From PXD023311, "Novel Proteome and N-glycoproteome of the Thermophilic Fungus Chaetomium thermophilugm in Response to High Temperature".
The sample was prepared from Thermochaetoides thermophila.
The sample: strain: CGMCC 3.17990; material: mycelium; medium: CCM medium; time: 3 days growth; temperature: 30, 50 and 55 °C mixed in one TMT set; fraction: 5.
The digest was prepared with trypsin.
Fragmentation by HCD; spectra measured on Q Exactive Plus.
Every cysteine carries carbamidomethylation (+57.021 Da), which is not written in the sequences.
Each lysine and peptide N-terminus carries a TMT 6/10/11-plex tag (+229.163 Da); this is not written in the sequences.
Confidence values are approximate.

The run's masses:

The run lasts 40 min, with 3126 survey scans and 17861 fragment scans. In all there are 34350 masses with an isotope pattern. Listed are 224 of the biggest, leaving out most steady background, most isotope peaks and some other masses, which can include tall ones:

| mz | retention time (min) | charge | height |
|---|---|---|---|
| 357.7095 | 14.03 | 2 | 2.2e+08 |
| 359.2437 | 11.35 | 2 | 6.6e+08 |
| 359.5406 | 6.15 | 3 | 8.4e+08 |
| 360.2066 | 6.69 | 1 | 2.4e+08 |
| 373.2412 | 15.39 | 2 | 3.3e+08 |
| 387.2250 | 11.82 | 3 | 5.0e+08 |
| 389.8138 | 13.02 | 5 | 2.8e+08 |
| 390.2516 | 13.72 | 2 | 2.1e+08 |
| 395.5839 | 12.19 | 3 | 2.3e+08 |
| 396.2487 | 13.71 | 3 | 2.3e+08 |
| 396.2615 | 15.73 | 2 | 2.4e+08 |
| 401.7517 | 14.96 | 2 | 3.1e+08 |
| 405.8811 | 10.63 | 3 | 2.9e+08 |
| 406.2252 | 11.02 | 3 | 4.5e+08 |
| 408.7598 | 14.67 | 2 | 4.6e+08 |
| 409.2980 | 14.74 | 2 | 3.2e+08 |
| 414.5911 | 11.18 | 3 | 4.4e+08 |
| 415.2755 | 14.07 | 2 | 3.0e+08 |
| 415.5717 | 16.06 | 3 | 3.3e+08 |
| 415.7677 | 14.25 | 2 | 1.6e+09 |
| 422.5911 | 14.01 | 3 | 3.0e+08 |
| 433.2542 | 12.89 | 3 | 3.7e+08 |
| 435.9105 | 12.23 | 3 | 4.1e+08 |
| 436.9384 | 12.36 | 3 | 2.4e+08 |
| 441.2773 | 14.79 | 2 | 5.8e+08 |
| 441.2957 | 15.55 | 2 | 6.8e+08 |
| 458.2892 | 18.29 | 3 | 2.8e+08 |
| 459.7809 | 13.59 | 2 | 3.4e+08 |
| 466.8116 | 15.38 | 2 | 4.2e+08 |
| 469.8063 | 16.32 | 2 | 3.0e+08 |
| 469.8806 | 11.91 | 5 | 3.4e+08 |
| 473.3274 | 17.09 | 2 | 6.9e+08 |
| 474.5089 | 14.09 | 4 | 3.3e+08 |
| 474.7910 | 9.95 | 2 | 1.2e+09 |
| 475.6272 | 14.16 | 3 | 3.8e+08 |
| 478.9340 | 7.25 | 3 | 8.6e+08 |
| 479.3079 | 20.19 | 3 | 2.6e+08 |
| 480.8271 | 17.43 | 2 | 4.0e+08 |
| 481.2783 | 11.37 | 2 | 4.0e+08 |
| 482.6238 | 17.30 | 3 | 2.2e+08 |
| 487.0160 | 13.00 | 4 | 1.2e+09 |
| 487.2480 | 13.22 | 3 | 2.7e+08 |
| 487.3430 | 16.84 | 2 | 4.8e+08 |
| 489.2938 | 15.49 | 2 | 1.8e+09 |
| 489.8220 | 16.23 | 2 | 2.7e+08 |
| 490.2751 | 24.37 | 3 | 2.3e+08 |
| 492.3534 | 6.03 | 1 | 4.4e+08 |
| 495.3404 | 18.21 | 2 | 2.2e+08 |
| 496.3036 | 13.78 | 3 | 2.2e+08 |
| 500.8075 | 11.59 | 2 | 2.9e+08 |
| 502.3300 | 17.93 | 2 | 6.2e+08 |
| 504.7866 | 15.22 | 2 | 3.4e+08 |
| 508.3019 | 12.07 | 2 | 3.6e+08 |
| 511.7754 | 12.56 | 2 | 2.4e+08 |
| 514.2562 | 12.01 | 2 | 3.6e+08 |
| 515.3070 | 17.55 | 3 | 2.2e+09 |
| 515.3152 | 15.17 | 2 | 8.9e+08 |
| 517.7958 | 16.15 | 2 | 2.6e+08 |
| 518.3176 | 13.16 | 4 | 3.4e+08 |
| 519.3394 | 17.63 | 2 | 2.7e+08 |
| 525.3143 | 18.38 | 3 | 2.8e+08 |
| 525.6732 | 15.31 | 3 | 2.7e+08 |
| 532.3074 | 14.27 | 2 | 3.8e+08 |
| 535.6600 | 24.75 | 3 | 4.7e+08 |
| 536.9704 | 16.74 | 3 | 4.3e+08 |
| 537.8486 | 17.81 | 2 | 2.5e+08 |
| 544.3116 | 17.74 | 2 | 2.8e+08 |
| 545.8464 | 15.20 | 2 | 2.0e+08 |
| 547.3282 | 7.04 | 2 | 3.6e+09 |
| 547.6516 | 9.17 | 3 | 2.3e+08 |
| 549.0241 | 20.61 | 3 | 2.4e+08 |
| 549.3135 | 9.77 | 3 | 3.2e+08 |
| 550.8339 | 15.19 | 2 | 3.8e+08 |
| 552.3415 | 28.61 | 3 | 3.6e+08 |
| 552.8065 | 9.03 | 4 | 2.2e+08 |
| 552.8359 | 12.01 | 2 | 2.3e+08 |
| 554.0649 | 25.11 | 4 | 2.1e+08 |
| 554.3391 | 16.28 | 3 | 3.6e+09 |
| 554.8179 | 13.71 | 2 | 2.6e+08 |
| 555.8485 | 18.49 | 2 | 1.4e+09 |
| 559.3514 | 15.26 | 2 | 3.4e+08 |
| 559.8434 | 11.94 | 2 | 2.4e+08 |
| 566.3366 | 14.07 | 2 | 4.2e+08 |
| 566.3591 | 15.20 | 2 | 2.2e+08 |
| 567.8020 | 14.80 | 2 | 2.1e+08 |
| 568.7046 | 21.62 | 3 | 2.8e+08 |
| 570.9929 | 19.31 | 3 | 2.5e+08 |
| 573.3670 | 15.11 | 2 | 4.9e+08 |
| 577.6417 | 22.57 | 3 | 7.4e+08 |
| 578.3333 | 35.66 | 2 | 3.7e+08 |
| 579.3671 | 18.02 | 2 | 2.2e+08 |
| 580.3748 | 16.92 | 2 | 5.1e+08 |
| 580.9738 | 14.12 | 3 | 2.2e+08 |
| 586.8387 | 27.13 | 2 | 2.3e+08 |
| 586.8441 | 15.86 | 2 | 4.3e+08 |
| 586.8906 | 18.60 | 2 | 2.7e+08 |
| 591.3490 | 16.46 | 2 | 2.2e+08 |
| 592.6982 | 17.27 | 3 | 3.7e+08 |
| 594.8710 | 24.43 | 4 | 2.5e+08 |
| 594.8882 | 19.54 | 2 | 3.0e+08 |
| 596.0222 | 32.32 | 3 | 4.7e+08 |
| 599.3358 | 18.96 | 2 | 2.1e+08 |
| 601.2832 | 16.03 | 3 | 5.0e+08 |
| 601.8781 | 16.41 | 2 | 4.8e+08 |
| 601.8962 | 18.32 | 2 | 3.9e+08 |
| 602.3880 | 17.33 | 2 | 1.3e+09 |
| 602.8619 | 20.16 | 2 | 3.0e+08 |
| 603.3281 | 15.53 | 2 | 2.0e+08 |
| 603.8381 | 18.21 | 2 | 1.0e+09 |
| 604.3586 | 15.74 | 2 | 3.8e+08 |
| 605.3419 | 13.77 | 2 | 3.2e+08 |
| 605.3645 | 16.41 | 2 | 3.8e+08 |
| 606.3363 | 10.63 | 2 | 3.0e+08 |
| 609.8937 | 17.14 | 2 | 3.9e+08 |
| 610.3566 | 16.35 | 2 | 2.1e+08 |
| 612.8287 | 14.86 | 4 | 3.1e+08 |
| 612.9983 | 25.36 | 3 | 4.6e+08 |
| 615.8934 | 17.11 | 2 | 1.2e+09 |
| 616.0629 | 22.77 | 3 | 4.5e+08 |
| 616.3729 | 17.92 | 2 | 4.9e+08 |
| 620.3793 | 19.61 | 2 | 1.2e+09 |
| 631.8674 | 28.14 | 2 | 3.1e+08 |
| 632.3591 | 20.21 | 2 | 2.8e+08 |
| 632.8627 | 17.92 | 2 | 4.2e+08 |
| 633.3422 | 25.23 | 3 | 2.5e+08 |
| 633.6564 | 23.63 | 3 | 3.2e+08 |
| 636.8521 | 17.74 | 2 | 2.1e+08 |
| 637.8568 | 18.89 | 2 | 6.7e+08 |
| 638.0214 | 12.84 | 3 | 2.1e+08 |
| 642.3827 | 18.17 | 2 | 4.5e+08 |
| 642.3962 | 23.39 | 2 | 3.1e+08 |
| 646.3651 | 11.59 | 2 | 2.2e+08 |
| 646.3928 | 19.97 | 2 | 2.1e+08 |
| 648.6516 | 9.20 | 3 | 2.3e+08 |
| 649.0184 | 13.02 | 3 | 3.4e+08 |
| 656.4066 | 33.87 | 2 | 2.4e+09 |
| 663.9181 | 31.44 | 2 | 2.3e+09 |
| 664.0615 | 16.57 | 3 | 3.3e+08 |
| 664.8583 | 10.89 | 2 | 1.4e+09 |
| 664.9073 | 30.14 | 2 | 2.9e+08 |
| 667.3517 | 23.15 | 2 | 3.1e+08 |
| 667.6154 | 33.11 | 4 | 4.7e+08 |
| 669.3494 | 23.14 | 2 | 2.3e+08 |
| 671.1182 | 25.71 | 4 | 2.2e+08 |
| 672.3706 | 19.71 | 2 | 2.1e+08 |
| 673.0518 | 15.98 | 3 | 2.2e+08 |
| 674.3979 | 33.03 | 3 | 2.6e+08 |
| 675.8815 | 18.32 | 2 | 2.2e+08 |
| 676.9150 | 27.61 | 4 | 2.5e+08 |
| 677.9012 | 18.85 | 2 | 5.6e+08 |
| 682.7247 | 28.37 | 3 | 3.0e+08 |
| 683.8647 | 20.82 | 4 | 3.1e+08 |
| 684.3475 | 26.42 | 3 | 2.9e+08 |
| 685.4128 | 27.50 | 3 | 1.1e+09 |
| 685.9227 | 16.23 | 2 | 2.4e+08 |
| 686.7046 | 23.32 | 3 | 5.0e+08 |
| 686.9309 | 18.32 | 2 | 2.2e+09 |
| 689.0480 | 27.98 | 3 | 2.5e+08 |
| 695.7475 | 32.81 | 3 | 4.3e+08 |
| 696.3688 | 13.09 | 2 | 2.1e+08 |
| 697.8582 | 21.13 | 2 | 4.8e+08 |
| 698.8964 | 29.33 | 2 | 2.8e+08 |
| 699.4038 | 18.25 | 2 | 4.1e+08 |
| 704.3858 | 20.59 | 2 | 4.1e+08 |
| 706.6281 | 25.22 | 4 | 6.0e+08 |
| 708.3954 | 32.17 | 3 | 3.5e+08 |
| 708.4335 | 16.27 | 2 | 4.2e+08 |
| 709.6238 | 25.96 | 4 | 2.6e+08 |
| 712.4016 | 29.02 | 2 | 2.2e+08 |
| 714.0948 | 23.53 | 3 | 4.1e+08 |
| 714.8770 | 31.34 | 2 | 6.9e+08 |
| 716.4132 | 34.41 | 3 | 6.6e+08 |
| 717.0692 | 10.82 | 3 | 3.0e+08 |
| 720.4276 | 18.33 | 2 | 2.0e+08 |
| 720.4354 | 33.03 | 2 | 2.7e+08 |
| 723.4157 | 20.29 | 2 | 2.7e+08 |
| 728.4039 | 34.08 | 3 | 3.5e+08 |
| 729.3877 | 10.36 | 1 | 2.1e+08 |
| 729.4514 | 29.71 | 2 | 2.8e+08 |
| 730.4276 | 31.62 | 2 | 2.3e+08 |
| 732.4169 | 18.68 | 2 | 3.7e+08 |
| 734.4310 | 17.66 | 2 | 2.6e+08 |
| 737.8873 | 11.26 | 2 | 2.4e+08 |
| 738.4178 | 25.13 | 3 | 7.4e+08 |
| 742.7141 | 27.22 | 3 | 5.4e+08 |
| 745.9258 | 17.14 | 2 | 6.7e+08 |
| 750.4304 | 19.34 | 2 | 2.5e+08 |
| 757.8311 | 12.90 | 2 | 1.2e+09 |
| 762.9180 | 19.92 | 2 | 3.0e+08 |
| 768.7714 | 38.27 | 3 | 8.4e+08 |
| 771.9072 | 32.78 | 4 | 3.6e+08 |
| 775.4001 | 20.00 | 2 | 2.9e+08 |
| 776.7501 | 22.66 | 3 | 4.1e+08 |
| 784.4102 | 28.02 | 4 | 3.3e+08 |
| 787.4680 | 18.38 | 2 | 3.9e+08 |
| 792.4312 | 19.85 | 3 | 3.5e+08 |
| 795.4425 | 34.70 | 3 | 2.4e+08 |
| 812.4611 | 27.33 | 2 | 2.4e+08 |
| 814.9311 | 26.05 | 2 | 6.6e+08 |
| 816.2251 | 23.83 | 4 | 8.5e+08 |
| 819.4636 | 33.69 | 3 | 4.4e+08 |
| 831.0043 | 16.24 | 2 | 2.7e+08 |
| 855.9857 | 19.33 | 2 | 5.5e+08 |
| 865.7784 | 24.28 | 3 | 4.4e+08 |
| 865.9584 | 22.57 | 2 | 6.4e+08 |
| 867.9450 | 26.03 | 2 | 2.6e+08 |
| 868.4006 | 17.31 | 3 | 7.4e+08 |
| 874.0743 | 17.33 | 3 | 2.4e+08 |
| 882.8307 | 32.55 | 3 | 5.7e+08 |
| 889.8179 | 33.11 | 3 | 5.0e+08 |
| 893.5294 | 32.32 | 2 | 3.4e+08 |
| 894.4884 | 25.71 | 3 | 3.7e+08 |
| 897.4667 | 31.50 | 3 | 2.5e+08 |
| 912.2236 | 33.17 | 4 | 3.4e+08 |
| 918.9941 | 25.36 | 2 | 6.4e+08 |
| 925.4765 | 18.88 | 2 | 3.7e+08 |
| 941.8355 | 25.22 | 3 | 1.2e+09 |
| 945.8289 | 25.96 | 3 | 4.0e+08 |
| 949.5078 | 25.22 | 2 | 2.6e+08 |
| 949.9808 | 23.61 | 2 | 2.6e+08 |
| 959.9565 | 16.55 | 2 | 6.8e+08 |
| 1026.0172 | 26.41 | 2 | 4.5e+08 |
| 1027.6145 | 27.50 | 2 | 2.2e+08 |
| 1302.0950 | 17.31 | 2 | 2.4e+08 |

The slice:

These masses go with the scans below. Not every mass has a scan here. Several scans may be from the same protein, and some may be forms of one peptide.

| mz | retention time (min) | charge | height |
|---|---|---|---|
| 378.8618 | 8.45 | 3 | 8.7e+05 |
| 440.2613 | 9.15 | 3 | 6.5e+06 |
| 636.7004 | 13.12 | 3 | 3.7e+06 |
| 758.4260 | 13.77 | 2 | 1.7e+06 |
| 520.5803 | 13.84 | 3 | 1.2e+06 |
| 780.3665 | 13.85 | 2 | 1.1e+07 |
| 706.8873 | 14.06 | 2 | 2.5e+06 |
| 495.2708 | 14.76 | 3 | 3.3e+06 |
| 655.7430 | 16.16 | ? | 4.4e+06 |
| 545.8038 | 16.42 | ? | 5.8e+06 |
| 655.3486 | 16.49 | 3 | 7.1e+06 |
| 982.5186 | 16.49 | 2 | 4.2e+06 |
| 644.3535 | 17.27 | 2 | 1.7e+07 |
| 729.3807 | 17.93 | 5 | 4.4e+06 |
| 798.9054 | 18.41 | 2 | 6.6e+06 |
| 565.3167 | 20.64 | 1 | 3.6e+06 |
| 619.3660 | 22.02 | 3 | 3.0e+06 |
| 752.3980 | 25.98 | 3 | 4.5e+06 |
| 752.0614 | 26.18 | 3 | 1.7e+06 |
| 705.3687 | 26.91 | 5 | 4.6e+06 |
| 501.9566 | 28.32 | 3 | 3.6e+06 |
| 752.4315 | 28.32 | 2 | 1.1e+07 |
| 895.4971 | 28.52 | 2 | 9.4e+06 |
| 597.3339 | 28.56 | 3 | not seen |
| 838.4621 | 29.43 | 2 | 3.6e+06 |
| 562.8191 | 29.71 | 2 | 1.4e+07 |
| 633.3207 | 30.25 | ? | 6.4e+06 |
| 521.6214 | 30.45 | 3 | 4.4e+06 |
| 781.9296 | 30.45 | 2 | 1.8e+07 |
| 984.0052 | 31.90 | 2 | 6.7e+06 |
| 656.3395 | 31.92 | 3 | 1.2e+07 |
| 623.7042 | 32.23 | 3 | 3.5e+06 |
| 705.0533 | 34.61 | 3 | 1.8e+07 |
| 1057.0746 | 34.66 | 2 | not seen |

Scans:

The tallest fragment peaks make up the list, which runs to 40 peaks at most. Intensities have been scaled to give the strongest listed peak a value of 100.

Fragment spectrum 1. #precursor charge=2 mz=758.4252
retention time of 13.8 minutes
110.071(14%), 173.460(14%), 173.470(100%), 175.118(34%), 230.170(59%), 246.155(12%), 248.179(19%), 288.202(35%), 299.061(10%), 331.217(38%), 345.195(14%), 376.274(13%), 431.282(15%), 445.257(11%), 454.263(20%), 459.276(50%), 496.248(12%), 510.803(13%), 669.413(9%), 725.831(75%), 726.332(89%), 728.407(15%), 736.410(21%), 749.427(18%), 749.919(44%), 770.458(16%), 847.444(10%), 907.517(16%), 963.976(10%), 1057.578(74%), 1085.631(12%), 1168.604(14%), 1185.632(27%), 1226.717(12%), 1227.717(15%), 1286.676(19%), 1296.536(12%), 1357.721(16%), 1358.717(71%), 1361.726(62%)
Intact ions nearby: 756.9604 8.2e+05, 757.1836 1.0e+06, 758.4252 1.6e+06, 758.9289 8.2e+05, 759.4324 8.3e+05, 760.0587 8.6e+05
Top hit: TQPLTHIGYTR
Probability correct: 0.99
Could also be: none in contention
Interpreted peaks: y1 (175.118) | y4 (496.248) | y7 (847.444) | y9 (1057.578) | y10 (1185.632) | b1 (331.217) | b2 (459.276) | b4 (669.413) | b5 (770.458) | b6 (907.517) | b6++ (454.263) | b7++ (510.803) | y10-NH3 (1168.604) | b6-H2O++ (445.257) | a2 (431.282) | precursor-H2O++ (749.427) | precursor-NH3++ (749.919) | H immonium (110.071) | cleaved tag (230.170)

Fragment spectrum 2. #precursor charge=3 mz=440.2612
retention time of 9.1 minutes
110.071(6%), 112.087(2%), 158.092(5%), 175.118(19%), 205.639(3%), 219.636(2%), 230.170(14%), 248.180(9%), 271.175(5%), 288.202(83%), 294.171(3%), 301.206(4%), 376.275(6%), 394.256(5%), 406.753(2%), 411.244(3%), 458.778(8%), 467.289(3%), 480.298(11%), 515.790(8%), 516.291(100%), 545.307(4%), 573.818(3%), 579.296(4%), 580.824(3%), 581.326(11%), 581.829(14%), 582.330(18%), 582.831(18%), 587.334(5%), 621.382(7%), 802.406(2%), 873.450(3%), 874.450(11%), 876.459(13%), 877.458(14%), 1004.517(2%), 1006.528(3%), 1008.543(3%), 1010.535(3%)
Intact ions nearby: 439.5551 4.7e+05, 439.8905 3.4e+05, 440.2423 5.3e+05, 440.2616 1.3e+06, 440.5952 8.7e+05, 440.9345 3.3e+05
Top hit: AKEEDLR
Probability correct: 0.99
Could also be: none in contention
Interpreted peaks: y1 (175.118) | y2 (288.202) | b1 (301.206) | b3++ (394.256) | b4++ (458.778) | b5++ (516.291) | y1-NH3 (158.092) | y2-NH3 (271.175) | R-NH3 immonium (112.087) | cleaved tag (230.170)

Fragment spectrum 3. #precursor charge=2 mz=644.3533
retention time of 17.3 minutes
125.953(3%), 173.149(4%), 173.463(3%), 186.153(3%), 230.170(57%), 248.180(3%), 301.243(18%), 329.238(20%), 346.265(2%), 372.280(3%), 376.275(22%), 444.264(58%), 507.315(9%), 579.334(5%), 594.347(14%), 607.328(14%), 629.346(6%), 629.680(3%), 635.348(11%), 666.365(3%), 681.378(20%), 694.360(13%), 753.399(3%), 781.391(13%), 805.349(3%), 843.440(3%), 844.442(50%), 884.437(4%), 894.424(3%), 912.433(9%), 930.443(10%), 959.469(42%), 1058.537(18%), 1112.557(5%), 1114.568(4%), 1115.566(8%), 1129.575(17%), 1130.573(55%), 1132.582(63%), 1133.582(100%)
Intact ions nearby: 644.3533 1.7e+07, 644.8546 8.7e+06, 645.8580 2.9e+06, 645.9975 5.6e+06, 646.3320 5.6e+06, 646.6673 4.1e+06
Top hit: VDYSSMK
Probability correct: 0.99
Could also be: none in contention
Interpreted peaks: y1 (376.275) | y2 (507.315) | y3 (594.347) | y4 (681.378) | y5 (844.442) | y6 (959.469) | b1 (329.238) | b2 (444.264) | b3 (607.328) | b4 (694.360) | b5 (781.391) | b6 (912.433) | b6-H2O (894.424) | a1 (301.243) | a3 (579.334) | a4 (666.365) | a5 (753.399) | a6 (884.437) | precursor-H2O++ (635.348) | cleaved tag (230.170)

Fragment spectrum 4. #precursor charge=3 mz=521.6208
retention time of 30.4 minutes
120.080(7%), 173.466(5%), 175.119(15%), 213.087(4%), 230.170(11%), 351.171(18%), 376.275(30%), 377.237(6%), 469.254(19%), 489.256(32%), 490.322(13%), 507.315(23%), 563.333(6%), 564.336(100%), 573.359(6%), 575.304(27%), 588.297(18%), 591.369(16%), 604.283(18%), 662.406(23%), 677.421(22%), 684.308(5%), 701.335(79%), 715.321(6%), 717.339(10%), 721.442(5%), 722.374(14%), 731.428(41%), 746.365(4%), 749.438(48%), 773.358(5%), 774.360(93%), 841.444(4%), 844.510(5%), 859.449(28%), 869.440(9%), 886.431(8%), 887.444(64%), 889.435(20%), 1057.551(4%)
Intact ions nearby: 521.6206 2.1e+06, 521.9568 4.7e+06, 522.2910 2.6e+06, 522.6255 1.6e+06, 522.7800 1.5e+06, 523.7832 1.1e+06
Top hit: FLTASIPDWQR
Probability correct: 0.99
Could also be: none in contention
Interpreted peaks: y1 (175.119) | y3 (489.256) | y4 (604.283) | y5 (701.335) | y5++ (351.171) | b1 (377.237) | b2 (490.322) | b3 (591.369) | b4 (662.406) | b5 (749.438) | y5-NH3 (684.308) | b3-H2O (573.359) | b5-H2O (731.428) | b6-H2O (844.510) | a5 (721.442) | F immonium (120.080) | cleaved tag (230.170)
Probably co-isolated: GWDEGLLGMK, charge 3, m/z 521.96; its peaks: y1 (376.275) | y2 (507.315) | y3 (564.336) | b3 (588.297) | y4 (677.421) | b4 (717.339) | b5 (774.360) | b6 (887.444) | b8 (1057.551)

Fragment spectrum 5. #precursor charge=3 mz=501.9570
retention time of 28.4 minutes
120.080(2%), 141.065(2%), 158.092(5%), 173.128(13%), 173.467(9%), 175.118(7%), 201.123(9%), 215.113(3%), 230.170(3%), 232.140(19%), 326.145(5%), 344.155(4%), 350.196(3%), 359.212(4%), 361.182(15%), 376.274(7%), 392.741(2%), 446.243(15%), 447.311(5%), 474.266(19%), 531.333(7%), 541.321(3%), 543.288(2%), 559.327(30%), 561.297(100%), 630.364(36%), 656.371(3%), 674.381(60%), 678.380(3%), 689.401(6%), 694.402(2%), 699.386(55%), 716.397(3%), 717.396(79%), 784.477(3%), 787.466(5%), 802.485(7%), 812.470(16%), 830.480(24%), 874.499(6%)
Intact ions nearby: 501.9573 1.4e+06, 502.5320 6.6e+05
Top hit: ESIASIISIEGR
Probability correct: 0.99
Could also be: none in contention
Interpreted peaks: y1 (175.118) | y2 (232.140) | y3 (361.182) | y4 (474.266) | y5 (561.297) | y6 (674.381) | y7 (787.466) | y8 (874.499) | b1 (359.212) | b2 (446.243) | b3 (559.327) | b4 (630.364) | b5 (717.396) | b6 (830.480) | y1-NH3 (158.092) | y2-NH3 (215.113) | y3-NH3 (344.155) | y5-H2O (543.288) | y6-H2O (656.371) | b3-H2O (541.321) | b5-H2O (699.386) | b6-H2O (812.470) | a3 (531.333) | a5 (689.401) | a6 (802.485) | int(SI-CO) (173.128) | int(SI) (201.123) | cleaved tag (230.170)

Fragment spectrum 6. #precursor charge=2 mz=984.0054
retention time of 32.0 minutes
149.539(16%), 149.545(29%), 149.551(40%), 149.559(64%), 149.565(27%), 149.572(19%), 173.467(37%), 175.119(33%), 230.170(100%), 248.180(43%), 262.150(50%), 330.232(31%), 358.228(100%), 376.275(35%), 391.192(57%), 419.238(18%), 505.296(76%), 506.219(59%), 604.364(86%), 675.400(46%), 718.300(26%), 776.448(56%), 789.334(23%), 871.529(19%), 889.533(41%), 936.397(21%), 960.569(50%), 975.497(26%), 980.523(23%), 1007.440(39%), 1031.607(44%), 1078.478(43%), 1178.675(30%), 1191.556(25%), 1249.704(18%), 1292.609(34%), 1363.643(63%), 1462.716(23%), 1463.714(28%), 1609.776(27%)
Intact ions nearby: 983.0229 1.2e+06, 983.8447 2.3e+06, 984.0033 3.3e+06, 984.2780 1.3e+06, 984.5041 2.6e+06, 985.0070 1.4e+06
Top hit: QFVATLAAFAPDDESR
Probability correct: 0.99
Could also be: none in contention
Interpreted peaks: y1 (175.119) | y2 (262.150) | y3 (391.192) | y4 (506.219) | y6 (718.300) | y7 (789.334) | y8 (936.397) | y9 (1007.440) | y10 (1078.478) | y11 (1191.556) | y12 (1292.609) | y13 (1363.643) | y14 (1462.716) | y15 (1609.776) | b1 (358.228) | b2 (505.296) | b3 (604.364) | b4 (675.400) | b5 (776.448) | b6 (889.533) | b7 (960.569) | b8 (1031.607) | b9 (1178.675) | b10 (1249.704) | b6-H2O (871.529) | a1 (330.232) | precursor-NH3++ (975.497) | cleaved tag (230.170) | y14 M+1 (1463.714)

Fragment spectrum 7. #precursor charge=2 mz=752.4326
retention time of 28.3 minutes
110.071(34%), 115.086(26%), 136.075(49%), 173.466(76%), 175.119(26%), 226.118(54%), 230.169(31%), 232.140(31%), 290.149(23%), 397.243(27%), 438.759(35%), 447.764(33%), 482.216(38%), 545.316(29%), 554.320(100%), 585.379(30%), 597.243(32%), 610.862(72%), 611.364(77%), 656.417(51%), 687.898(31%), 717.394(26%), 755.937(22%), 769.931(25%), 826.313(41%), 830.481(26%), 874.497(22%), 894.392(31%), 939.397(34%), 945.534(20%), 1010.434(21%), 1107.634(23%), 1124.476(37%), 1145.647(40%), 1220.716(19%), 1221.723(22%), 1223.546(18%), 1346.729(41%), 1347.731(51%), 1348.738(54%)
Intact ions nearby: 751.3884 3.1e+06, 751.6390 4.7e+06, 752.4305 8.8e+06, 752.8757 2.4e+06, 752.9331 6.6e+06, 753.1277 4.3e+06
Same neutral mass as scan 5, at another charge and at about the same time. Shared peaks include that scan's b5, b6, y1, y2 and y8.
Top hit: ESIASIISIEGR
Probability correct: 0.90
Could also be: none in contention
Interpreted peaks: y1 (175.119) | y2 (232.140) | y8 (874.497) | y9 (945.534) | y11 (1145.647) | b5 (717.394) | b6 (830.481) | cleaved tag (230.169)

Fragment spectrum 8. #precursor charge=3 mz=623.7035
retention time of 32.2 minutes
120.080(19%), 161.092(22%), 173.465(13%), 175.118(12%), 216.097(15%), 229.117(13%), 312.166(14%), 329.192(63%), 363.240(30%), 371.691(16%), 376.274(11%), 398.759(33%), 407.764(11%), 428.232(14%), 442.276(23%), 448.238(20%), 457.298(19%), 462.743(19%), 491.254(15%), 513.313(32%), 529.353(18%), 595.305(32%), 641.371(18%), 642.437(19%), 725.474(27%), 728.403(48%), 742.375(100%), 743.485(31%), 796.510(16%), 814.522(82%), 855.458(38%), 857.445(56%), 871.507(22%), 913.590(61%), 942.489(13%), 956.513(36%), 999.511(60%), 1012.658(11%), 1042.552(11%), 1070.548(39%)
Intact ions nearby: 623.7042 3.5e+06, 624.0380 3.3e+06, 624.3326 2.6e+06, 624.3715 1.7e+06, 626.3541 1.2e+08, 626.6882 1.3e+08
Top hit: LVSITAVVESQALPGR
Probability correct: 0.99
Could also be: none in contention
Interpreted peaks: y1 (175.118) | y3 (329.192) | y4 (442.276) | y5 (513.313) | y6 (641.371) | y7 (728.403) | y8 (857.445) | y9 (956.513) | b3 (529.353) | b4 (642.437) | b5 (743.485) | b6 (814.522) | b7 (913.590) | b8 (1012.658) | y3-NH3 (312.166) | b5-H2O (725.474) | b6-H2O (796.510) | int(SQ) (216.097) | int(VE) (229.117)

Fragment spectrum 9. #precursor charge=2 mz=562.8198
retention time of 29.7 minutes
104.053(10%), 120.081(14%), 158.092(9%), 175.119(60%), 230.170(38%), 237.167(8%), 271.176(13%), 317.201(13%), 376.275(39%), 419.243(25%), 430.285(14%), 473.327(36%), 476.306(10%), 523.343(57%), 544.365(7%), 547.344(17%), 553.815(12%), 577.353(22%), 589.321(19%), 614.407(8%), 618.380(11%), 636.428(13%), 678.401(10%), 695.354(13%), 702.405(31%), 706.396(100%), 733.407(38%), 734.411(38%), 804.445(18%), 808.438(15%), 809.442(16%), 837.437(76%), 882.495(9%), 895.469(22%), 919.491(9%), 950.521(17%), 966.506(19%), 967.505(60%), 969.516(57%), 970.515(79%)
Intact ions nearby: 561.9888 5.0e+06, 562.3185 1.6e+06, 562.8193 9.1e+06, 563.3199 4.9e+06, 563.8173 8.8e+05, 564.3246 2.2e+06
Top hit: SLFEMIR
Probability correct: 0.99
Could also be: none in contention
Interpreted peaks: y1 (175.119) | y3 (419.243) | y5 (695.354) | y6 (808.438) | b1 (317.201) | b2 (430.285) | b3 (577.353) | b4 (706.396) | b5 (837.437) | b6 (950.521) | y1-NH3 (158.092) | y2-NH3 (271.176) | a4 (678.401) | a5 (809.442) | precursor-H2O++ (553.815) | M immonium (104.053) | F immonium (120.081) | cleaved tag (230.170)
Probably co-isolated: FVAADANELFK, charge 3, m/z 561.65; its peaks: y1 (376.275) | b2 (476.306) | y2 (523.343) | b3 (547.344) | b4 (618.380) | y3 (636.428) | b5 (733.407) | b6 (804.445)

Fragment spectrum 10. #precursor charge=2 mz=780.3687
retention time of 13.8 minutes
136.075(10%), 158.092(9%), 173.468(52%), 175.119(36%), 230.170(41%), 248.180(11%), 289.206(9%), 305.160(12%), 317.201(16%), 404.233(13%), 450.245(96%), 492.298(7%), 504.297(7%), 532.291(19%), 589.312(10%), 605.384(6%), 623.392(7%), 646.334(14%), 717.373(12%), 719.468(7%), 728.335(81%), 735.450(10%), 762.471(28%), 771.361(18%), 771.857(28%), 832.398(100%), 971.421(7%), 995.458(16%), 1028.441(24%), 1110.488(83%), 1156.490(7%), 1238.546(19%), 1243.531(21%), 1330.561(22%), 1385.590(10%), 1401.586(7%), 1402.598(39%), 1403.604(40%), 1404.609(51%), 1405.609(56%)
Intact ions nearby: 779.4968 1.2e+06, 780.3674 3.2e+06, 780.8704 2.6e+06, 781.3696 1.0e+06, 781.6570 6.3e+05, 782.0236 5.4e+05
Top hit: SSQGGADYDQFR
Probability correct: 0.99
Could also be: none in contention
Interpreted peaks: y1 (175.119) | y3 (450.245) | y5 (728.335) | y8 (971.421) | y9 (1028.441) | y10 (1156.490) | y11 (1243.531) | b1 (317.201) | b2 (404.233) | b3 (532.291) | b4 (589.312) | b5 (646.334) | b6 (717.373) | b7 (832.398) | b8 (995.458) | b9 (1110.488) | b10 (1238.546) | y1-NH3 (158.092) | y2-NH3 (305.160) | a1 (289.206) | a3 (504.297) | precursor-H2O++ (771.361) | precursor-NH3++ (771.857) | Y immonium (136.075) | cleaved tag (230.170)

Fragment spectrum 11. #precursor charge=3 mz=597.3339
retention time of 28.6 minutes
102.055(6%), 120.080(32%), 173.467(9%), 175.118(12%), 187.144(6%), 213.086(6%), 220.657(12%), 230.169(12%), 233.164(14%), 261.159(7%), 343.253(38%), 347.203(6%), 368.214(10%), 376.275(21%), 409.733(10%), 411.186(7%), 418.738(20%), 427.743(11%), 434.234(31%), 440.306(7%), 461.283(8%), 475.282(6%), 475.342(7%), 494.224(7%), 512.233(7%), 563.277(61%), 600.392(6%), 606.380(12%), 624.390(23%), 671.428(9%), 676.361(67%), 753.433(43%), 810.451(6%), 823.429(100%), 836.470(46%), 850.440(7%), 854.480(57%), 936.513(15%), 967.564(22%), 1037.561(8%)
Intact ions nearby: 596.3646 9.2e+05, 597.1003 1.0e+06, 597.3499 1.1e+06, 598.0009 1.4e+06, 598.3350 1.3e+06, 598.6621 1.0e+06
Top hit: LPPSETLFLESTAR
Probability correct: 0.99
Could also be: none in contention
Interpreted peaks: y1 (175.118) | y3 (347.203) | y4 (434.234) | y5 (563.277) | y6 (676.361) | y7 (823.429) | y8 (936.513) | y9 (1037.561) | b1 (343.253) | b2 (440.306) | b4 (624.390) | b5 (753.433) | b6 (854.480) | b7 (967.564) | b4-H2O (606.380) | b6-H2O (836.470) | int(LF-CO) (233.164) | int(LF) (261.159) | int(PPSE) (411.186) | int(PPSET) (512.233) | E immonium (102.055) | F immonium (120.080) | cleaved tag (230.169)

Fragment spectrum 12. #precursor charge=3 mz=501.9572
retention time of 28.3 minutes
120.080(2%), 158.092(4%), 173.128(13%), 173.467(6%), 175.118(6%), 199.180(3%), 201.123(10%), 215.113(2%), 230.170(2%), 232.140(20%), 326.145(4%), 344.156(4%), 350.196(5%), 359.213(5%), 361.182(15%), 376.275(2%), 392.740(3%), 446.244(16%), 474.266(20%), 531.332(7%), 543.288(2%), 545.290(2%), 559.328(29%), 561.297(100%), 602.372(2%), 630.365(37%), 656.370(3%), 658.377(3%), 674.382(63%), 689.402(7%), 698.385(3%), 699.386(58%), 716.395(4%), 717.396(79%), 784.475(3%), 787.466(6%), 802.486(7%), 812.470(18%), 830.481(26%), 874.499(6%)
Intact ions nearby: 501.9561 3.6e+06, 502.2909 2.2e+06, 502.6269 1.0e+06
Same precursor as scan 5 and at about the same time. Recurring here: scan 5's y1, y2, y3, y4, y5, y6, y7 and y8.
Top hit: ESIASIISIEGR
Probability correct: 0.99
Could also be: none in contention
Interpreted peaks: y1 (175.118) | y2 (232.140) | y3 (361.182) | y4 (474.266) | y5 (561.297) | y6 (674.382) | y7 (787.466) | y8 (874.499) | b1 (359.213) | b2 (446.244) | b3 (559.328) | b4 (630.365) | b5 (717.396) | b6 (830.481) | y1-NH3 (158.092) | y2-NH3 (215.113) | y3-NH3 (344.156) | y5-H2O (543.288) | y6-H2O (656.370) | b5-H2O (699.386) | b6-H2O (812.470) | a3 (531.332) | a4 (602.372) | a5 (689.402) | a6 (802.486) | int(SI-CO) (173.128) | int(SI) (201.123) | cleaved tag (230.170)

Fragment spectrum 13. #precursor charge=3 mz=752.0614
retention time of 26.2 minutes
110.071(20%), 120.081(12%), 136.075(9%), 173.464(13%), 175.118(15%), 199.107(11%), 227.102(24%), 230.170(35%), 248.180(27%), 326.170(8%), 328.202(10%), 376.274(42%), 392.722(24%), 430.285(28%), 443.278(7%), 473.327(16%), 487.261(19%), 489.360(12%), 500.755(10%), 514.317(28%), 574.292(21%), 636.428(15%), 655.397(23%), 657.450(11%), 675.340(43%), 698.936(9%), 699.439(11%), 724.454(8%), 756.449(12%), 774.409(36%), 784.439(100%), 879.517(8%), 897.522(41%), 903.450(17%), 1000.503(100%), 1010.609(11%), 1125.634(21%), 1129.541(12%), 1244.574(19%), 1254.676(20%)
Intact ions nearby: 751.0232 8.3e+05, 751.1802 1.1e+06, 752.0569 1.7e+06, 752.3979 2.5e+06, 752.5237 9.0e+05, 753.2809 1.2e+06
Top hit: VTPQELLDEPEVTSPTNR
Probability correct: 0.99
Could also be: none in contention
Interpreted peaks: y1 (175.118) | y4 (487.261) | y5 (574.292) | y6 (675.340) | y7 (774.409) | y8 (903.450) | y9 (1000.503) | y9++ (500.755) | y10 (1129.541) | y11 (1244.574) | b2 (430.285) | b4 (655.397) | b5 (784.439) | b6 (897.522) | b7 (1010.609) | b8 (1125.634) | b9 (1254.676) | b6-H2O (879.517) | a5 (756.449) | int(TP) (199.107) | int(EP) (227.102) | int(PEV) (326.170) | cleaved tag (230.170)

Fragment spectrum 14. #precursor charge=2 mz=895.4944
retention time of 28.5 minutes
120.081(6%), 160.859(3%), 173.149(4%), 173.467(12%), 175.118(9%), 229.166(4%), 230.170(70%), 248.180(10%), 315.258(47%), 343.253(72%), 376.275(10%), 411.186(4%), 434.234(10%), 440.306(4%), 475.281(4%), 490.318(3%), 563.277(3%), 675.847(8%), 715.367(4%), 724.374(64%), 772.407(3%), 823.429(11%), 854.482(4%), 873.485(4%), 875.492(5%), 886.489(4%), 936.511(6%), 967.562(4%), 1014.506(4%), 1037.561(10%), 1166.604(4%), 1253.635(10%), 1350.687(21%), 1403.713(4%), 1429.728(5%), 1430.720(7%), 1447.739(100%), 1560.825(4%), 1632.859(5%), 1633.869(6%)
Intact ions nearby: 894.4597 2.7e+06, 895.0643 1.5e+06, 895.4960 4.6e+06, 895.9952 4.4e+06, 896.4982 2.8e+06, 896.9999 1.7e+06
Same neutral mass as scan 11, in a different charge state and at about the same time. The peaks in common include that scan's b6, b7, y1, y4, y5, y7, y8 and y9.
Top hit: LPPSETLFLESTAR
Probability correct: 0.99
Could also be: none in contention
Interpreted peaks: y1 (175.118) | y4 (434.234) | y5 (563.277) | y7 (823.429) | y8 (936.511) | y9 (1037.561) | y10 (1166.604) | y11 (1253.635) | y12 (1350.687) | y12++ (675.847) | y13 (1447.739) | y13++ (724.374) | b1 (343.253) | b2 (440.306) | b6 (854.482) | b7 (967.562) | y13-H2O (1429.728) | y13-NH3 (1430.720) | y13-H2O++ (715.367) | a1 (315.258) | precursor-H2O++ (886.489) | int(PPSE) (411.186) | F immonium (120.081) | cleaved tag (230.170)

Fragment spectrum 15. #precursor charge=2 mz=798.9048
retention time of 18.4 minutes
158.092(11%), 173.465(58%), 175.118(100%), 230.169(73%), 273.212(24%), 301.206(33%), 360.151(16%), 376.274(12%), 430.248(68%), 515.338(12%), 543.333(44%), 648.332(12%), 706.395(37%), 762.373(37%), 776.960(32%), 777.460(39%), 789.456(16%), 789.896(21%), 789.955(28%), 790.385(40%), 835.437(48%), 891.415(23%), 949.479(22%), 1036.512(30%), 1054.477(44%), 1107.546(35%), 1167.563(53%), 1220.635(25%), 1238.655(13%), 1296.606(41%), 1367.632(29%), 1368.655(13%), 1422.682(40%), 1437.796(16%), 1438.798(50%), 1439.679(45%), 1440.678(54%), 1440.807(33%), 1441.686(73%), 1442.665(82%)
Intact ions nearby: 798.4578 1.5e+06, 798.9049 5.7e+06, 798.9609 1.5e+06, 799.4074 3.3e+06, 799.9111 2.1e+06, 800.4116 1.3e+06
Top hit: AELYENSALSDR
Probability correct: 0.99
Could also be: none in contention
Interpreted peaks: y1 (175.118) | y6 (648.332) | y7 (762.373) | y8 (891.415) | y9 (1054.477) | y10 (1167.563) | y11 (1296.606) | b1 (301.206) | b2 (430.248) | b3 (543.333) | b4 (706.395) | b5 (835.437) | b6 (949.479) | b7 (1036.512) | b8 (1107.546) | b9 (1220.635) | b11 (1422.682) | y1-NH3 (158.092) | y3-NH3 (360.151) | a1 (273.212) | a3 (515.338) | precursor-H2O++ (789.896) | precursor-NH3++ (790.385) | cleaved tag (230.169)

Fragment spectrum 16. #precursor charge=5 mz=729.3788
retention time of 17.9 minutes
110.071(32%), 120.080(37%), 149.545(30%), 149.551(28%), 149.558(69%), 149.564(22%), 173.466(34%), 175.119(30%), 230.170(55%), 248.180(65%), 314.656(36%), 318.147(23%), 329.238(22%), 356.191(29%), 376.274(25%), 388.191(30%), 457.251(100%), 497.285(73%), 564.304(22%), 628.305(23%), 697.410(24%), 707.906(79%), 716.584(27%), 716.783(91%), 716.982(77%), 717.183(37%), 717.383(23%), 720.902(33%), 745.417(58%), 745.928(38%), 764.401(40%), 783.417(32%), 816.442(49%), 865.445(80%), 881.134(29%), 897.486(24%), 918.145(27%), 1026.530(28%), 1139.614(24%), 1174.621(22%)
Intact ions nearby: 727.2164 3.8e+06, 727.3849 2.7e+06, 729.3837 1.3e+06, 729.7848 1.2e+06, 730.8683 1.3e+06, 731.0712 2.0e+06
Top hit: M(ox)GGHFVQGHVDTTAEIIDKRPDGNAVTFR
Probability correct: 0.90
Could also be: none in contention
Interpreted peaks: y1 (175.119) | y7 (764.401) | y11++ (745.417) | y11+++ (497.285) | y19++ (1174.621) | y19+++ (783.417) | y20+++ (816.442) | y22+++ (881.134) | b4 (628.305) | b4++ (314.656) | b5++ (388.191) | b4-CH4SO (564.304) | precursor-CH4SO^5 (716.584) | H immonium (110.071) | F immonium (120.080) | cleaved tag (230.170) | precursor-CH4SO^5 M+1 (716.783) | precursor-CH4SO^5 M+2 (716.982) | precursor-CH4SO^5 M+3 (717.183)

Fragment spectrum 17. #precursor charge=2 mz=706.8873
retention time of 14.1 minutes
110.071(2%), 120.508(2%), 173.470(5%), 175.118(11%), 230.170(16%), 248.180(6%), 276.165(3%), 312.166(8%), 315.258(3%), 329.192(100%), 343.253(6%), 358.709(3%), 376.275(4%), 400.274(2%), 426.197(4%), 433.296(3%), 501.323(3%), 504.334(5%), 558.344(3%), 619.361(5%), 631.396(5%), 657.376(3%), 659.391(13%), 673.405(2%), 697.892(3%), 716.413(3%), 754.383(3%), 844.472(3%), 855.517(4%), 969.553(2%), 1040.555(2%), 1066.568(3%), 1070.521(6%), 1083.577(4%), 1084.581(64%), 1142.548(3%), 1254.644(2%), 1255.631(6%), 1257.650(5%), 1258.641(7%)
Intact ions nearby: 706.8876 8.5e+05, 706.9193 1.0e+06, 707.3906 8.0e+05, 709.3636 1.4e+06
Top hit: LGTGTPVGGDPGR
Probability correct: 0.99
Could also be: none in contention
Interpreted peaks: y1 (175.118) | y3 (329.192) | y8 (754.383) | y12 (1070.521) | b1 (343.253) | b2 (400.274) | b3 (501.323) | b4 (558.344) | b5 (659.391) | b7 (855.517) | b9 (969.553) | b10 (1084.581) | y3-NH3 (312.166) | b10-H2O (1066.568) | a1 (315.258) | a5 (631.396) | int(PVGGD) (426.197) | cleaved tag (230.170)

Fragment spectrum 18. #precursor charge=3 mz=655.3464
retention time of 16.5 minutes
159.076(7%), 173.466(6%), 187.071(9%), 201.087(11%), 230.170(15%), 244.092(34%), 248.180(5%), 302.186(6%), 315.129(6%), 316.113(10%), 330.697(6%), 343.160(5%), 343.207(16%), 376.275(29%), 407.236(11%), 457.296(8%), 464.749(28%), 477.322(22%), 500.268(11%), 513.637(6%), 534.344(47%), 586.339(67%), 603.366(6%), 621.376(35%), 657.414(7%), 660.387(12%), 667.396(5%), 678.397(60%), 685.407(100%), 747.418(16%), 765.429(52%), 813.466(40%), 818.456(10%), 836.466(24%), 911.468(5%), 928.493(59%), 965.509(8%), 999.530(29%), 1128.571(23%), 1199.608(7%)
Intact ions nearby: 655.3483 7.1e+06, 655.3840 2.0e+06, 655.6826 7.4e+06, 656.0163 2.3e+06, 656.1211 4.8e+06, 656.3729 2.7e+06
Top hit: LNEVQDAEASGSGTK
Probability correct: 0.99
Could also be: none in contention
Interpreted peaks: y1 (376.275) | y2 (477.322) | y3 (534.344) | y4 (621.376) | y5 (678.397) | y6 (765.429) | y7 (836.466) | y8 (965.509) | b2 (457.296) | b3 (586.339) | b4 (685.407) | b5 (813.466) | b6 (928.493) | b7 (999.530) | b8 (1128.571) | b9 (1199.608) | y4-H2O (603.366) | y4-H2O++ (302.186) | y5-H2O (660.387) | y5-H2O++ (330.697) | y6-H2O (747.418) | y7-H2O (818.456) | b4-H2O (667.396) | b6-NH3 (911.468) | a4 (657.414) | int(AS) (159.076) | int(DA) (187.071) | int(AE) (201.087) | int(NE) (244.092) | int(QDA) (315.129) | int(DAE) (316.113) | int(NEV) (343.160) | cleaved tag (230.170)

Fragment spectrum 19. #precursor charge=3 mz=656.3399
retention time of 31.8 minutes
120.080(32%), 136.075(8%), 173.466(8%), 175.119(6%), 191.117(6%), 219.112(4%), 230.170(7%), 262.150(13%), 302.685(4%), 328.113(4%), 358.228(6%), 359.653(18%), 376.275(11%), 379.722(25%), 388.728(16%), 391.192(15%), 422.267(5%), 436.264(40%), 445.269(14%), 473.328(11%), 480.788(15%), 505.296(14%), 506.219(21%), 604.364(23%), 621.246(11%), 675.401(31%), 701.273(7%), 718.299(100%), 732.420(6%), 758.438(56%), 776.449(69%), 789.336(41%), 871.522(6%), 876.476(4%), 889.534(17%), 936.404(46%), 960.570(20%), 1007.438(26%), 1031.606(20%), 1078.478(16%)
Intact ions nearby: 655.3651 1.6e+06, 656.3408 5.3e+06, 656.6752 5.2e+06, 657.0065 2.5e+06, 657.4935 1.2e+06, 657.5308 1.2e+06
The same neutral mass as scan 6, in a different charge state and at about the same time. The peaks in common include scan 6's y2, y3, y4, y6, y7, y8, y9 and y10.
Top hit: QFVATLAAFAPDDESR
Probability correct: 0.99
Could also be: none in contention
Interpreted peaks: y1 (175.119) | y2 (262.150) | y3 (391.192) | y4 (506.219) | y5 (621.246) | y6 (718.299) | y6++ (359.653) | y7 (789.336) | y8 (936.404) | y9 (1007.438) | y10 (1078.478) | b1 (358.228) | b2 (505.296) | b3 (604.364) | b4 (675.401) | b5 (776.449) | b6 (889.534) | b7 (960.570) | b8 (1031.606) | y6-NH3 (701.273) | b5-H2O (758.438) | b6-H2O (871.522) | int(AF-CO) (191.117) | int(AF) (219.112) | int(PDD) (328.113) | F immonium (120.080) | cleaved tag (230.170)

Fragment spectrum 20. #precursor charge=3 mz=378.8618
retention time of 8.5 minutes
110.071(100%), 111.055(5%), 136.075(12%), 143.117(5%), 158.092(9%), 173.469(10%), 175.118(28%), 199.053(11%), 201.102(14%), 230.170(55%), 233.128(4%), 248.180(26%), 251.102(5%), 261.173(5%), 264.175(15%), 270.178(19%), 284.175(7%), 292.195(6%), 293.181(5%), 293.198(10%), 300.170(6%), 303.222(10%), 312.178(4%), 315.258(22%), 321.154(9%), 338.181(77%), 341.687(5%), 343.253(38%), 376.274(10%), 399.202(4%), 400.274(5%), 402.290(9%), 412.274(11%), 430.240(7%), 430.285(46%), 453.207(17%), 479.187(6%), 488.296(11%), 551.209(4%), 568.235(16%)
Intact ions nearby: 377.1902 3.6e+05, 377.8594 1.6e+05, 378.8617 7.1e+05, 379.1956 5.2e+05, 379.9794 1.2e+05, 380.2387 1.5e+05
Top hit: ISHN(deam)DYR
Probability correct: 0.99
Could also be: none in contention
Interpreted peaks: y1 (175.118) | y2 (338.181) | y3 (453.207) | y4 (568.235) | b1 (343.253) | b2 (430.285) | b3++ (284.175) | b4++ (341.687) | b5++ (399.202) | y1-NH3 (158.092) | y2-NH3 (321.154) | y4-NH3 (551.209) | b2-H2O (412.274) | a1 (315.258) | a2 (402.290) | H immonium (110.071) | Y immonium (136.075) | cleaved tag (230.170)

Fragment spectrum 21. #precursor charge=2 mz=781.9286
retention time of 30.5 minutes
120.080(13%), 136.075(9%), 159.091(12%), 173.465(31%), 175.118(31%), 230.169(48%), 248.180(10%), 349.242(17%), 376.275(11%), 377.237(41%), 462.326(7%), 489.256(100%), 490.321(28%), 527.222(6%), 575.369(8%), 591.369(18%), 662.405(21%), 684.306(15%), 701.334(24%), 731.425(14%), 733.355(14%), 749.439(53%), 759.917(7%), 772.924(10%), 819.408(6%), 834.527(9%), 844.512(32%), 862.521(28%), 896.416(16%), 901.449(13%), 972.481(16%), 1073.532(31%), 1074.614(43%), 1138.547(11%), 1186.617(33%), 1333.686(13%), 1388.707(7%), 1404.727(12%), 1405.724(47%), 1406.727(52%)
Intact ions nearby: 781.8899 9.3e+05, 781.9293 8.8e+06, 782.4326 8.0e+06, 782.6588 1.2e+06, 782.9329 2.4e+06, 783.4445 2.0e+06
Same neutral mass as scan 4, at another charge and at about the same time. Shared peaks include that scan's b1, b2, b3, b4, b5, y1, y3 and y5.
Top hit: FLTASIPDWQR
Probability correct: 0.99
Could also be: none in contention
Interpreted peaks: y1 (175.118) | y3 (489.256) | y5 (701.334) | y7 (901.449) | y8 (972.481) | y9 (1073.532) | y10 (1186.617) | b1 (377.237) | b2 (490.321) | b3 (591.369) | b4 (662.405) | b5 (749.439) | b6 (862.521) | y5-NH3 (684.306) | b5-H2O (731.425) | b6-H2O (844.512) | a1 (349.242) | a2 (462.326) | a6 (834.527) | precursor-H2O++ (772.924) | int(PDWQ) (527.222) | F immonium (120.080) | W immonium (159.091) | cleaved tag (230.169)

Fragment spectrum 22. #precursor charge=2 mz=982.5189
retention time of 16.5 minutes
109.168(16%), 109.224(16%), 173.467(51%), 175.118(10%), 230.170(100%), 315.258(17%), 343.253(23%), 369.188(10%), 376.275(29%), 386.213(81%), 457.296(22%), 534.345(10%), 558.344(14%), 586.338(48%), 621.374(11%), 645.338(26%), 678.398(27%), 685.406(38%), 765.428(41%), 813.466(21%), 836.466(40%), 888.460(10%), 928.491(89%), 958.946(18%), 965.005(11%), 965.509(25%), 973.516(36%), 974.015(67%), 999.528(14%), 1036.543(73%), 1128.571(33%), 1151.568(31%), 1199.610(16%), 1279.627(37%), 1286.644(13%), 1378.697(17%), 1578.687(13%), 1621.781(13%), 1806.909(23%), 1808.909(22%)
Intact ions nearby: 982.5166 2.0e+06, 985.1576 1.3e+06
Same neutral mass as scan 18, at another charge and at about the same time. The peaks in common include that scan's b9, y1, y3, y4, y5, y6, y7 and y8.
Top hit: LNEVQDAEASGSGTK
Probability correct: 0.99
Could also be: none in contention
Interpreted peaks: y1 (376.275) | y3 (534.345) | y4 (621.374) | y5 (678.398) | y6 (765.428) | y7 (836.466) | y8 (965.509) | y9 (1036.543) | y10 (1151.568) | y11 (1279.627) | y12 (1378.697) | y14 (1621.781) | b1 (343.253) | b2 (457.296) | b3 (586.338) | b4 (685.406) | b5 (813.466) | b6 (928.491) | b7 (999.528) | b8 (1128.571) | b9 (1199.610) | b10 (1286.644) | a1 (315.258) | a3 (558.344) | precursor-H2O++ (973.516) | cleaved tag (230.170) | precursor-H2O++ M+1 (974.015)

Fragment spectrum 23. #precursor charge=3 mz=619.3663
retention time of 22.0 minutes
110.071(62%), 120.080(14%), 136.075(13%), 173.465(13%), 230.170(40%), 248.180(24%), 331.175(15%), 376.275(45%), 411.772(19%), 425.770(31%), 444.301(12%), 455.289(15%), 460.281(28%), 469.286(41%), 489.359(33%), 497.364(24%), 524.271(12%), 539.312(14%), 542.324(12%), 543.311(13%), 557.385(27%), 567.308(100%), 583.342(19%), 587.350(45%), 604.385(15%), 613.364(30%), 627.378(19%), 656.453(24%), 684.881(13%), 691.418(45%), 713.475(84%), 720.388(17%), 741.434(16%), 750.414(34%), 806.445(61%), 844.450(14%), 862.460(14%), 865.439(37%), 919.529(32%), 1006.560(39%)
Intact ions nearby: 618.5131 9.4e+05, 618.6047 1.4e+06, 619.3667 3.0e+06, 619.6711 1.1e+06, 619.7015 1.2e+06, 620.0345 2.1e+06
Top hit: TILVGHSLDSDLK
Probability correct: 0.99
Could also be: none in contention
Interpreted peaks: y1 (376.275) | y2 (489.359) | y3 (604.385) | y4 (691.418) | y5 (806.445) | y6 (919.529) | y7 (1006.560) | b2 (444.301) | b3 (557.385) | b4 (656.453) | b5 (713.475) | b6++ (425.770) | b7++ (469.286) | b9++ (583.342) | b7-H2O++ (460.281) | precursor-H2O+++ (613.364) | H immonium (110.071) | cleaved tag (230.170)

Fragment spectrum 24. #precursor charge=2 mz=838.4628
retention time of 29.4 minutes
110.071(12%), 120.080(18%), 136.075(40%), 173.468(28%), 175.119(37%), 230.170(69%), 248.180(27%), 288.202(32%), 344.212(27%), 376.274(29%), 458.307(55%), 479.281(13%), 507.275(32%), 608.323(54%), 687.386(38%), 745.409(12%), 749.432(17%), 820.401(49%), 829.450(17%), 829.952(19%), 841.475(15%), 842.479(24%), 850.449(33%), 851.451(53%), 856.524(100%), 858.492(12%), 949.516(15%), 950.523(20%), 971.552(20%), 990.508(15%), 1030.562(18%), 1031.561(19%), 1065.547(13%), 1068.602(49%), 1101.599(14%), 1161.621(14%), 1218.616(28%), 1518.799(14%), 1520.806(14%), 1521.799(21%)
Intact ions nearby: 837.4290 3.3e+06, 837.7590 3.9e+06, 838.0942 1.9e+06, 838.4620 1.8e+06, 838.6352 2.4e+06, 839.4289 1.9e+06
Top hit: NYTPN(deam)GLIDLVAR
Probability correct: 0.99
Could also be: none in contention
Interpreted peaks: y1 (175.119) | y4 (458.307) | y8 (856.524) | y9 (971.552) | y10 (1068.602) | b1 (344.212) | b2 (507.275) | b3 (608.323) | b5 (820.401) | b7 (990.508) | b9 (1218.616) | a2 (479.281) | precursor-H2O++ (829.450) | precursor-NH3++ (829.952) | Y immonium (136.075) | cleaved tag (230.170)

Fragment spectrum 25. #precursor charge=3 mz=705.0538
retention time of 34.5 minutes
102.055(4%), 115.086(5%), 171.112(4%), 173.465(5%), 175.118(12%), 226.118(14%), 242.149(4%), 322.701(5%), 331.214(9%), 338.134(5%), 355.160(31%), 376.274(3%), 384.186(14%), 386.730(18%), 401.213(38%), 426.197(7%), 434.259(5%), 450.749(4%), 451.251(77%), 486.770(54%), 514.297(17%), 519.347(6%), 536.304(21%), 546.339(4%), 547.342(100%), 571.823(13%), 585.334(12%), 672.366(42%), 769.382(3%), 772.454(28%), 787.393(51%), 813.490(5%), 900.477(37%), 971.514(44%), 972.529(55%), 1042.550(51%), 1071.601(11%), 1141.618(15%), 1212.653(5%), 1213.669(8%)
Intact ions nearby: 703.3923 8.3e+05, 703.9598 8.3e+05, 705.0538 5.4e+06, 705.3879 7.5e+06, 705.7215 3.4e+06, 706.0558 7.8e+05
Top hit: FGLPQEAVAALDSALPER
Probability correct: 0.99
Could also be: none in contention
Interpreted peaks: y1 (175.118) | y3 (401.213) | y4 (514.297) | y5 (585.334) | y6 (672.366) | y7 (787.393) | y8 (900.477) | y9 (971.514) | y10 (1042.550) | y11 (1141.618) | y12 (1212.653) | b2 (434.259) | b3 (547.342) | b5 (772.454) | b7 (972.529) | b8 (1071.601) | b10 (1213.669) | y3-NH3 (384.186) | y7-H2O (769.382) | a3 (519.347) | int(GL) (171.112) | int(PQ) (226.118) | int(AVA) (242.149) | int(PQE) (355.160) | int(PQEA) (426.197) | E immonium (102.055)

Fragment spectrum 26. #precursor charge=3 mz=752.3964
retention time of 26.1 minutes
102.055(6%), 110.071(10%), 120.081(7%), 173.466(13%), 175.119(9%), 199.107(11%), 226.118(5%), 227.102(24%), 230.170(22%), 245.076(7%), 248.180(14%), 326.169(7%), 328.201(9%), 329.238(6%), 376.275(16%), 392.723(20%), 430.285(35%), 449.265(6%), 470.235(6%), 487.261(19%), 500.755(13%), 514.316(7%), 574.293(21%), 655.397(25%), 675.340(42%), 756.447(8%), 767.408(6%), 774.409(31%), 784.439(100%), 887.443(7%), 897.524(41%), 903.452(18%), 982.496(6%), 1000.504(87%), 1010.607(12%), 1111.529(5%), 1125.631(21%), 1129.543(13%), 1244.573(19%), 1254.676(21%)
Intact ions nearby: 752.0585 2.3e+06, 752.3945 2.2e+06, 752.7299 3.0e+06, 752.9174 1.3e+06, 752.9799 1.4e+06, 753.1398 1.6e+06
Top hit: VTPQELLDEPEVTSPTNR via the M+1 peak
Probability correct: 0.99
Could also be: none in contention
Interpreted peaks: y1 (175.119) | y4 (487.261) | y5 (574.293) | y6 (675.340) | y7 (774.409) | y8 (903.452) | y9 (1000.504) | y9++ (500.755) | y10 (1129.543) | y11 (1244.573) | b1 (329.238) | b2 (430.285) | b4 (655.397) | b5 (784.439) | b6 (897.524) | b7 (1010.607) | b8 (1125.631) | b9 (1254.676) | y4-NH3 (470.235) | y9-H2O (982.496) | y10-H2O (1111.529) | b5-NH3 (767.408) | a5 (756.447) | int(TP) (199.107) | int(PQ) (226.118) | int(EP) (227.102) | int(DE) (245.076) | int(PEV) (326.169) | E immonium (102.055) | cleaved tag (230.170)

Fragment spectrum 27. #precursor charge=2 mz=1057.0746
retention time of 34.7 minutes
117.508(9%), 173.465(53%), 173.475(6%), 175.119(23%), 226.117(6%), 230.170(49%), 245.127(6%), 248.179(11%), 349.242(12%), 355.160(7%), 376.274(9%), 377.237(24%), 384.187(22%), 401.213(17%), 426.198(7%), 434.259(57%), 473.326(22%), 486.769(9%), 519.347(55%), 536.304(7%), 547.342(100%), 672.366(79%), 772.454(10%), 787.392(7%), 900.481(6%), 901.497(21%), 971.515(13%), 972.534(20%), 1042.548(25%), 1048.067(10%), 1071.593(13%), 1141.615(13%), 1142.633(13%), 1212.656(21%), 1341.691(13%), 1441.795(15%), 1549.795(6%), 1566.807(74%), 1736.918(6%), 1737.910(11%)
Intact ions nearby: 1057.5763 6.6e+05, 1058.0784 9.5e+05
The same neutral mass as scan 25, at another charge and at about the same time. The peaks in common include scan 25's y3, y6, y7, y8, y9, y10, y11 and y12.
Top hit: FGLPQEAVAALDSALPER
Probability correct: 0.99
Could also be: none in contention
Interpreted peaks: y1 (175.119) | y3 (401.213) | y6 (672.366) | y7 (787.392) | y8 (900.481) | y9 (971.515) | y10 (1042.548) | y11 (1141.615) | y12 (1212.656) | y13 (1341.691) | y15 (1566.807) | y17 (1736.918) | b1 (377.237) | b2 (434.259) | b3 (547.342) | b5 (772.454) | b6 (901.497) | b7 (972.534) | b8 (1071.593) | b9 (1142.633) | b12 (1441.795) | y3-NH3 (384.187) | a1 (349.242) | a3 (519.347) | precursor-H2O++ (1048.067) | int(PQ) (226.117) | int(PQE) (355.160) | int(PQEA) (426.198) | cleaved tag (230.170) | y17 M+1 (1737.910)

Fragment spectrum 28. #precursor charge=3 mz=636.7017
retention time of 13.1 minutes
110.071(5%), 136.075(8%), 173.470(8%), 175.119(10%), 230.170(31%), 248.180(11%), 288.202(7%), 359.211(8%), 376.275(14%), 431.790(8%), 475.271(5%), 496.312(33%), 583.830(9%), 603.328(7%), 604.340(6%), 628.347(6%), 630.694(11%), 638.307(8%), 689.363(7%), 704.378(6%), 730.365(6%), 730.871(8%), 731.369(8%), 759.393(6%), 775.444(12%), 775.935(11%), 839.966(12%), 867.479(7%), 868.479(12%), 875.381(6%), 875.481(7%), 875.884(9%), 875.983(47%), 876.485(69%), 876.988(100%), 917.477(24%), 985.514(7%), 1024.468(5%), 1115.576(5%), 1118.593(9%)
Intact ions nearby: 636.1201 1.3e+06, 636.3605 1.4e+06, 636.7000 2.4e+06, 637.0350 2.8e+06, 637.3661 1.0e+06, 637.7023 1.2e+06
Top hit: ETSAALDEKEK
Probability correct: 0.99
Could also be: none in contention
Interpreted peaks: y1 (376.275) | y3++ (431.790) | y4++ (496.312) | y10++ (775.444) | b1 (359.211) | b5 (689.363) | b7 (917.477) | precursor-H2O+++ (630.694) | cleaved tag (230.170)

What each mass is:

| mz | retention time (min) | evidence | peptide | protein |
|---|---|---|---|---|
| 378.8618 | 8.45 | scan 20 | ISHN(deam)DYR | NUP120 |
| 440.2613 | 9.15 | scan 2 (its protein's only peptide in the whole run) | AKEEDLR | NUP159 (rests on one peptide) |
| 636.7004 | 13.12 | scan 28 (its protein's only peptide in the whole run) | ETSAALDEKEK | Kinesin-like protein (G0S663) (rests on one peptide) |
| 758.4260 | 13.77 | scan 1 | TQPLTHIGYTR | Phosphoribosylformylglycinamidine synthase (G0S4K1) |
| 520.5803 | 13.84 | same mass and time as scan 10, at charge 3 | SSQGGADYDQFR | NUP120 |
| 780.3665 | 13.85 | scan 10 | SSQGGADYDQFR | NUP120 |
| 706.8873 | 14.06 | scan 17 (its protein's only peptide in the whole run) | LGTGTPVGGDPGR | Uncharacterized protein (G0SE84) (rests on one peptide) |
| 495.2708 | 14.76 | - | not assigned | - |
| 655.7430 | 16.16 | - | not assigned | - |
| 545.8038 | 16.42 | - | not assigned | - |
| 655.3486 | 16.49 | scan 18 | LNEVQDAEASGSGTK | Uncharacterized protein (G0S8A2) |
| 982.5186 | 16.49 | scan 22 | LNEVQDAEASGSGTK | Uncharacterized protein (G0S8A2) |
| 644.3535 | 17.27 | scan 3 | VDYSSMK | SAP domain-containing protein (G0SH02) |
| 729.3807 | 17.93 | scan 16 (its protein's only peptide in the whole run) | M(ox)GGHFVQGHVDTTAEIIDKRPDGNAVTFR | Riboflavin synthase (G0SDR7) (rests on one peptide) |
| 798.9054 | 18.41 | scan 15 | AELYENSALSDR | NUP120 |
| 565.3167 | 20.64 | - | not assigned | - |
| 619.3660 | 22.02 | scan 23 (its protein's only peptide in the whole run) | TILVGHSLDSDLK | Exonuclease domain-containing protein (G0S071) (rests on one peptide) |
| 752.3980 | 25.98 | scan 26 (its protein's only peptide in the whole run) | VTPQELLDEPEVTSPTNR via the M+1 peak | Carboxymuconolactone decarboxylase-like domain-containing protein (G0SGY5) (rests on one peptide) |
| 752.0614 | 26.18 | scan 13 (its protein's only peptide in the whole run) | VTPQELLDEPEVTSPTNR | Carboxymuconolactone decarboxylase-like domain-containing protein (G0SGY5) (rests on one peptide) |
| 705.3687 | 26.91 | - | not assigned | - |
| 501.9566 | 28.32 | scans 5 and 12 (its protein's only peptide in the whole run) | ESIASIISIEGR | RNA helicase (G0RZD6) (rests on one peptide) |
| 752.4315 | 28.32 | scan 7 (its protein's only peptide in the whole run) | ESIASIISIEGR | RNA helicase (G0RZD6) (rests on one peptide) |
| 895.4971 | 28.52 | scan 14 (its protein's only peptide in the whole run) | LPPSETLFLESTAR | GTP-binding protein (G0S5C4) (rests on one peptide) |
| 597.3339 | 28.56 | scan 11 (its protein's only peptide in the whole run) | LPPSETLFLESTAR | GTP-binding protein (G0S5C4) (rests on one peptide) |
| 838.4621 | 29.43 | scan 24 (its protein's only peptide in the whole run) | NYTPN(deam)GLIDLVAR | Elongator complex protein 3 (G0SH57) (rests on one peptide) |
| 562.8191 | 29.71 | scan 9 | SLFEMIR | Phosphoribosylformylglycinamidine synthase (G0S4K1) |
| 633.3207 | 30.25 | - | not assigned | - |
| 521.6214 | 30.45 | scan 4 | FLTASIPDWQR | Uncharacterized protein (G0S8A2) |
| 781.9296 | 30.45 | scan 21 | FLTASIPDWQR | Uncharacterized protein (G0S8A2) |
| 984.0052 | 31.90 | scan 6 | QFVATLAAFAPDDESR | cprA |
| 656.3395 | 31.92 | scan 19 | QFVATLAAFAPDDESR | cprA |
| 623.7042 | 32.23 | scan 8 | LVSITAVVESQALPGR | cprA |
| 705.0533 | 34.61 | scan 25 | FGLPQEAVAALDSALPER | SAP domain-containing protein (G0SH02) |
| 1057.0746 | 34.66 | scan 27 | FGLPQEAVAALDSALPER | SAP domain-containing protein (G0SH02) |

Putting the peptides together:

- Scans 1 and 9: 2 peptides of Phosphoribosylformylglycinamidine synthase (CTHT_0031290, G0S4K1, Chaetomium thermophilum). These scans cover residues 67-77 and 242-248 of its 1355 residues.
- Scans 3, 25 and 27: 2 peptides of SAP domain-containing protein (CTHT_0068190, G0SH02, Chaetomium thermophilum). These scans cover residues 2-8 and 185-202 of its 300 residues.
- Scans 4, 18, 21 and 22: 2 peptides of Uncharacterized protein (CTHT_0038100, G0S8A2, Chaetomium thermophilum). These scans cover residues 6-16 and 35-49 of its 455 residues.
- Scans 6, 8 and 19: 2 peptides of NADPH--cytochrome P450 reductase (cprA, G0S5R5, Chaetomium thermophilum). These scans cover residues 493-508 and 577-592 of its 806 residues.
- Scans 10, 15 and 20: 3 peptides of Nucleoporin NUP120 (NUP120, G0S0E7, Chaetomium thermophilum). These scans cover residues 513-524, 622-633 and 1058-1064 of its 1262 residues.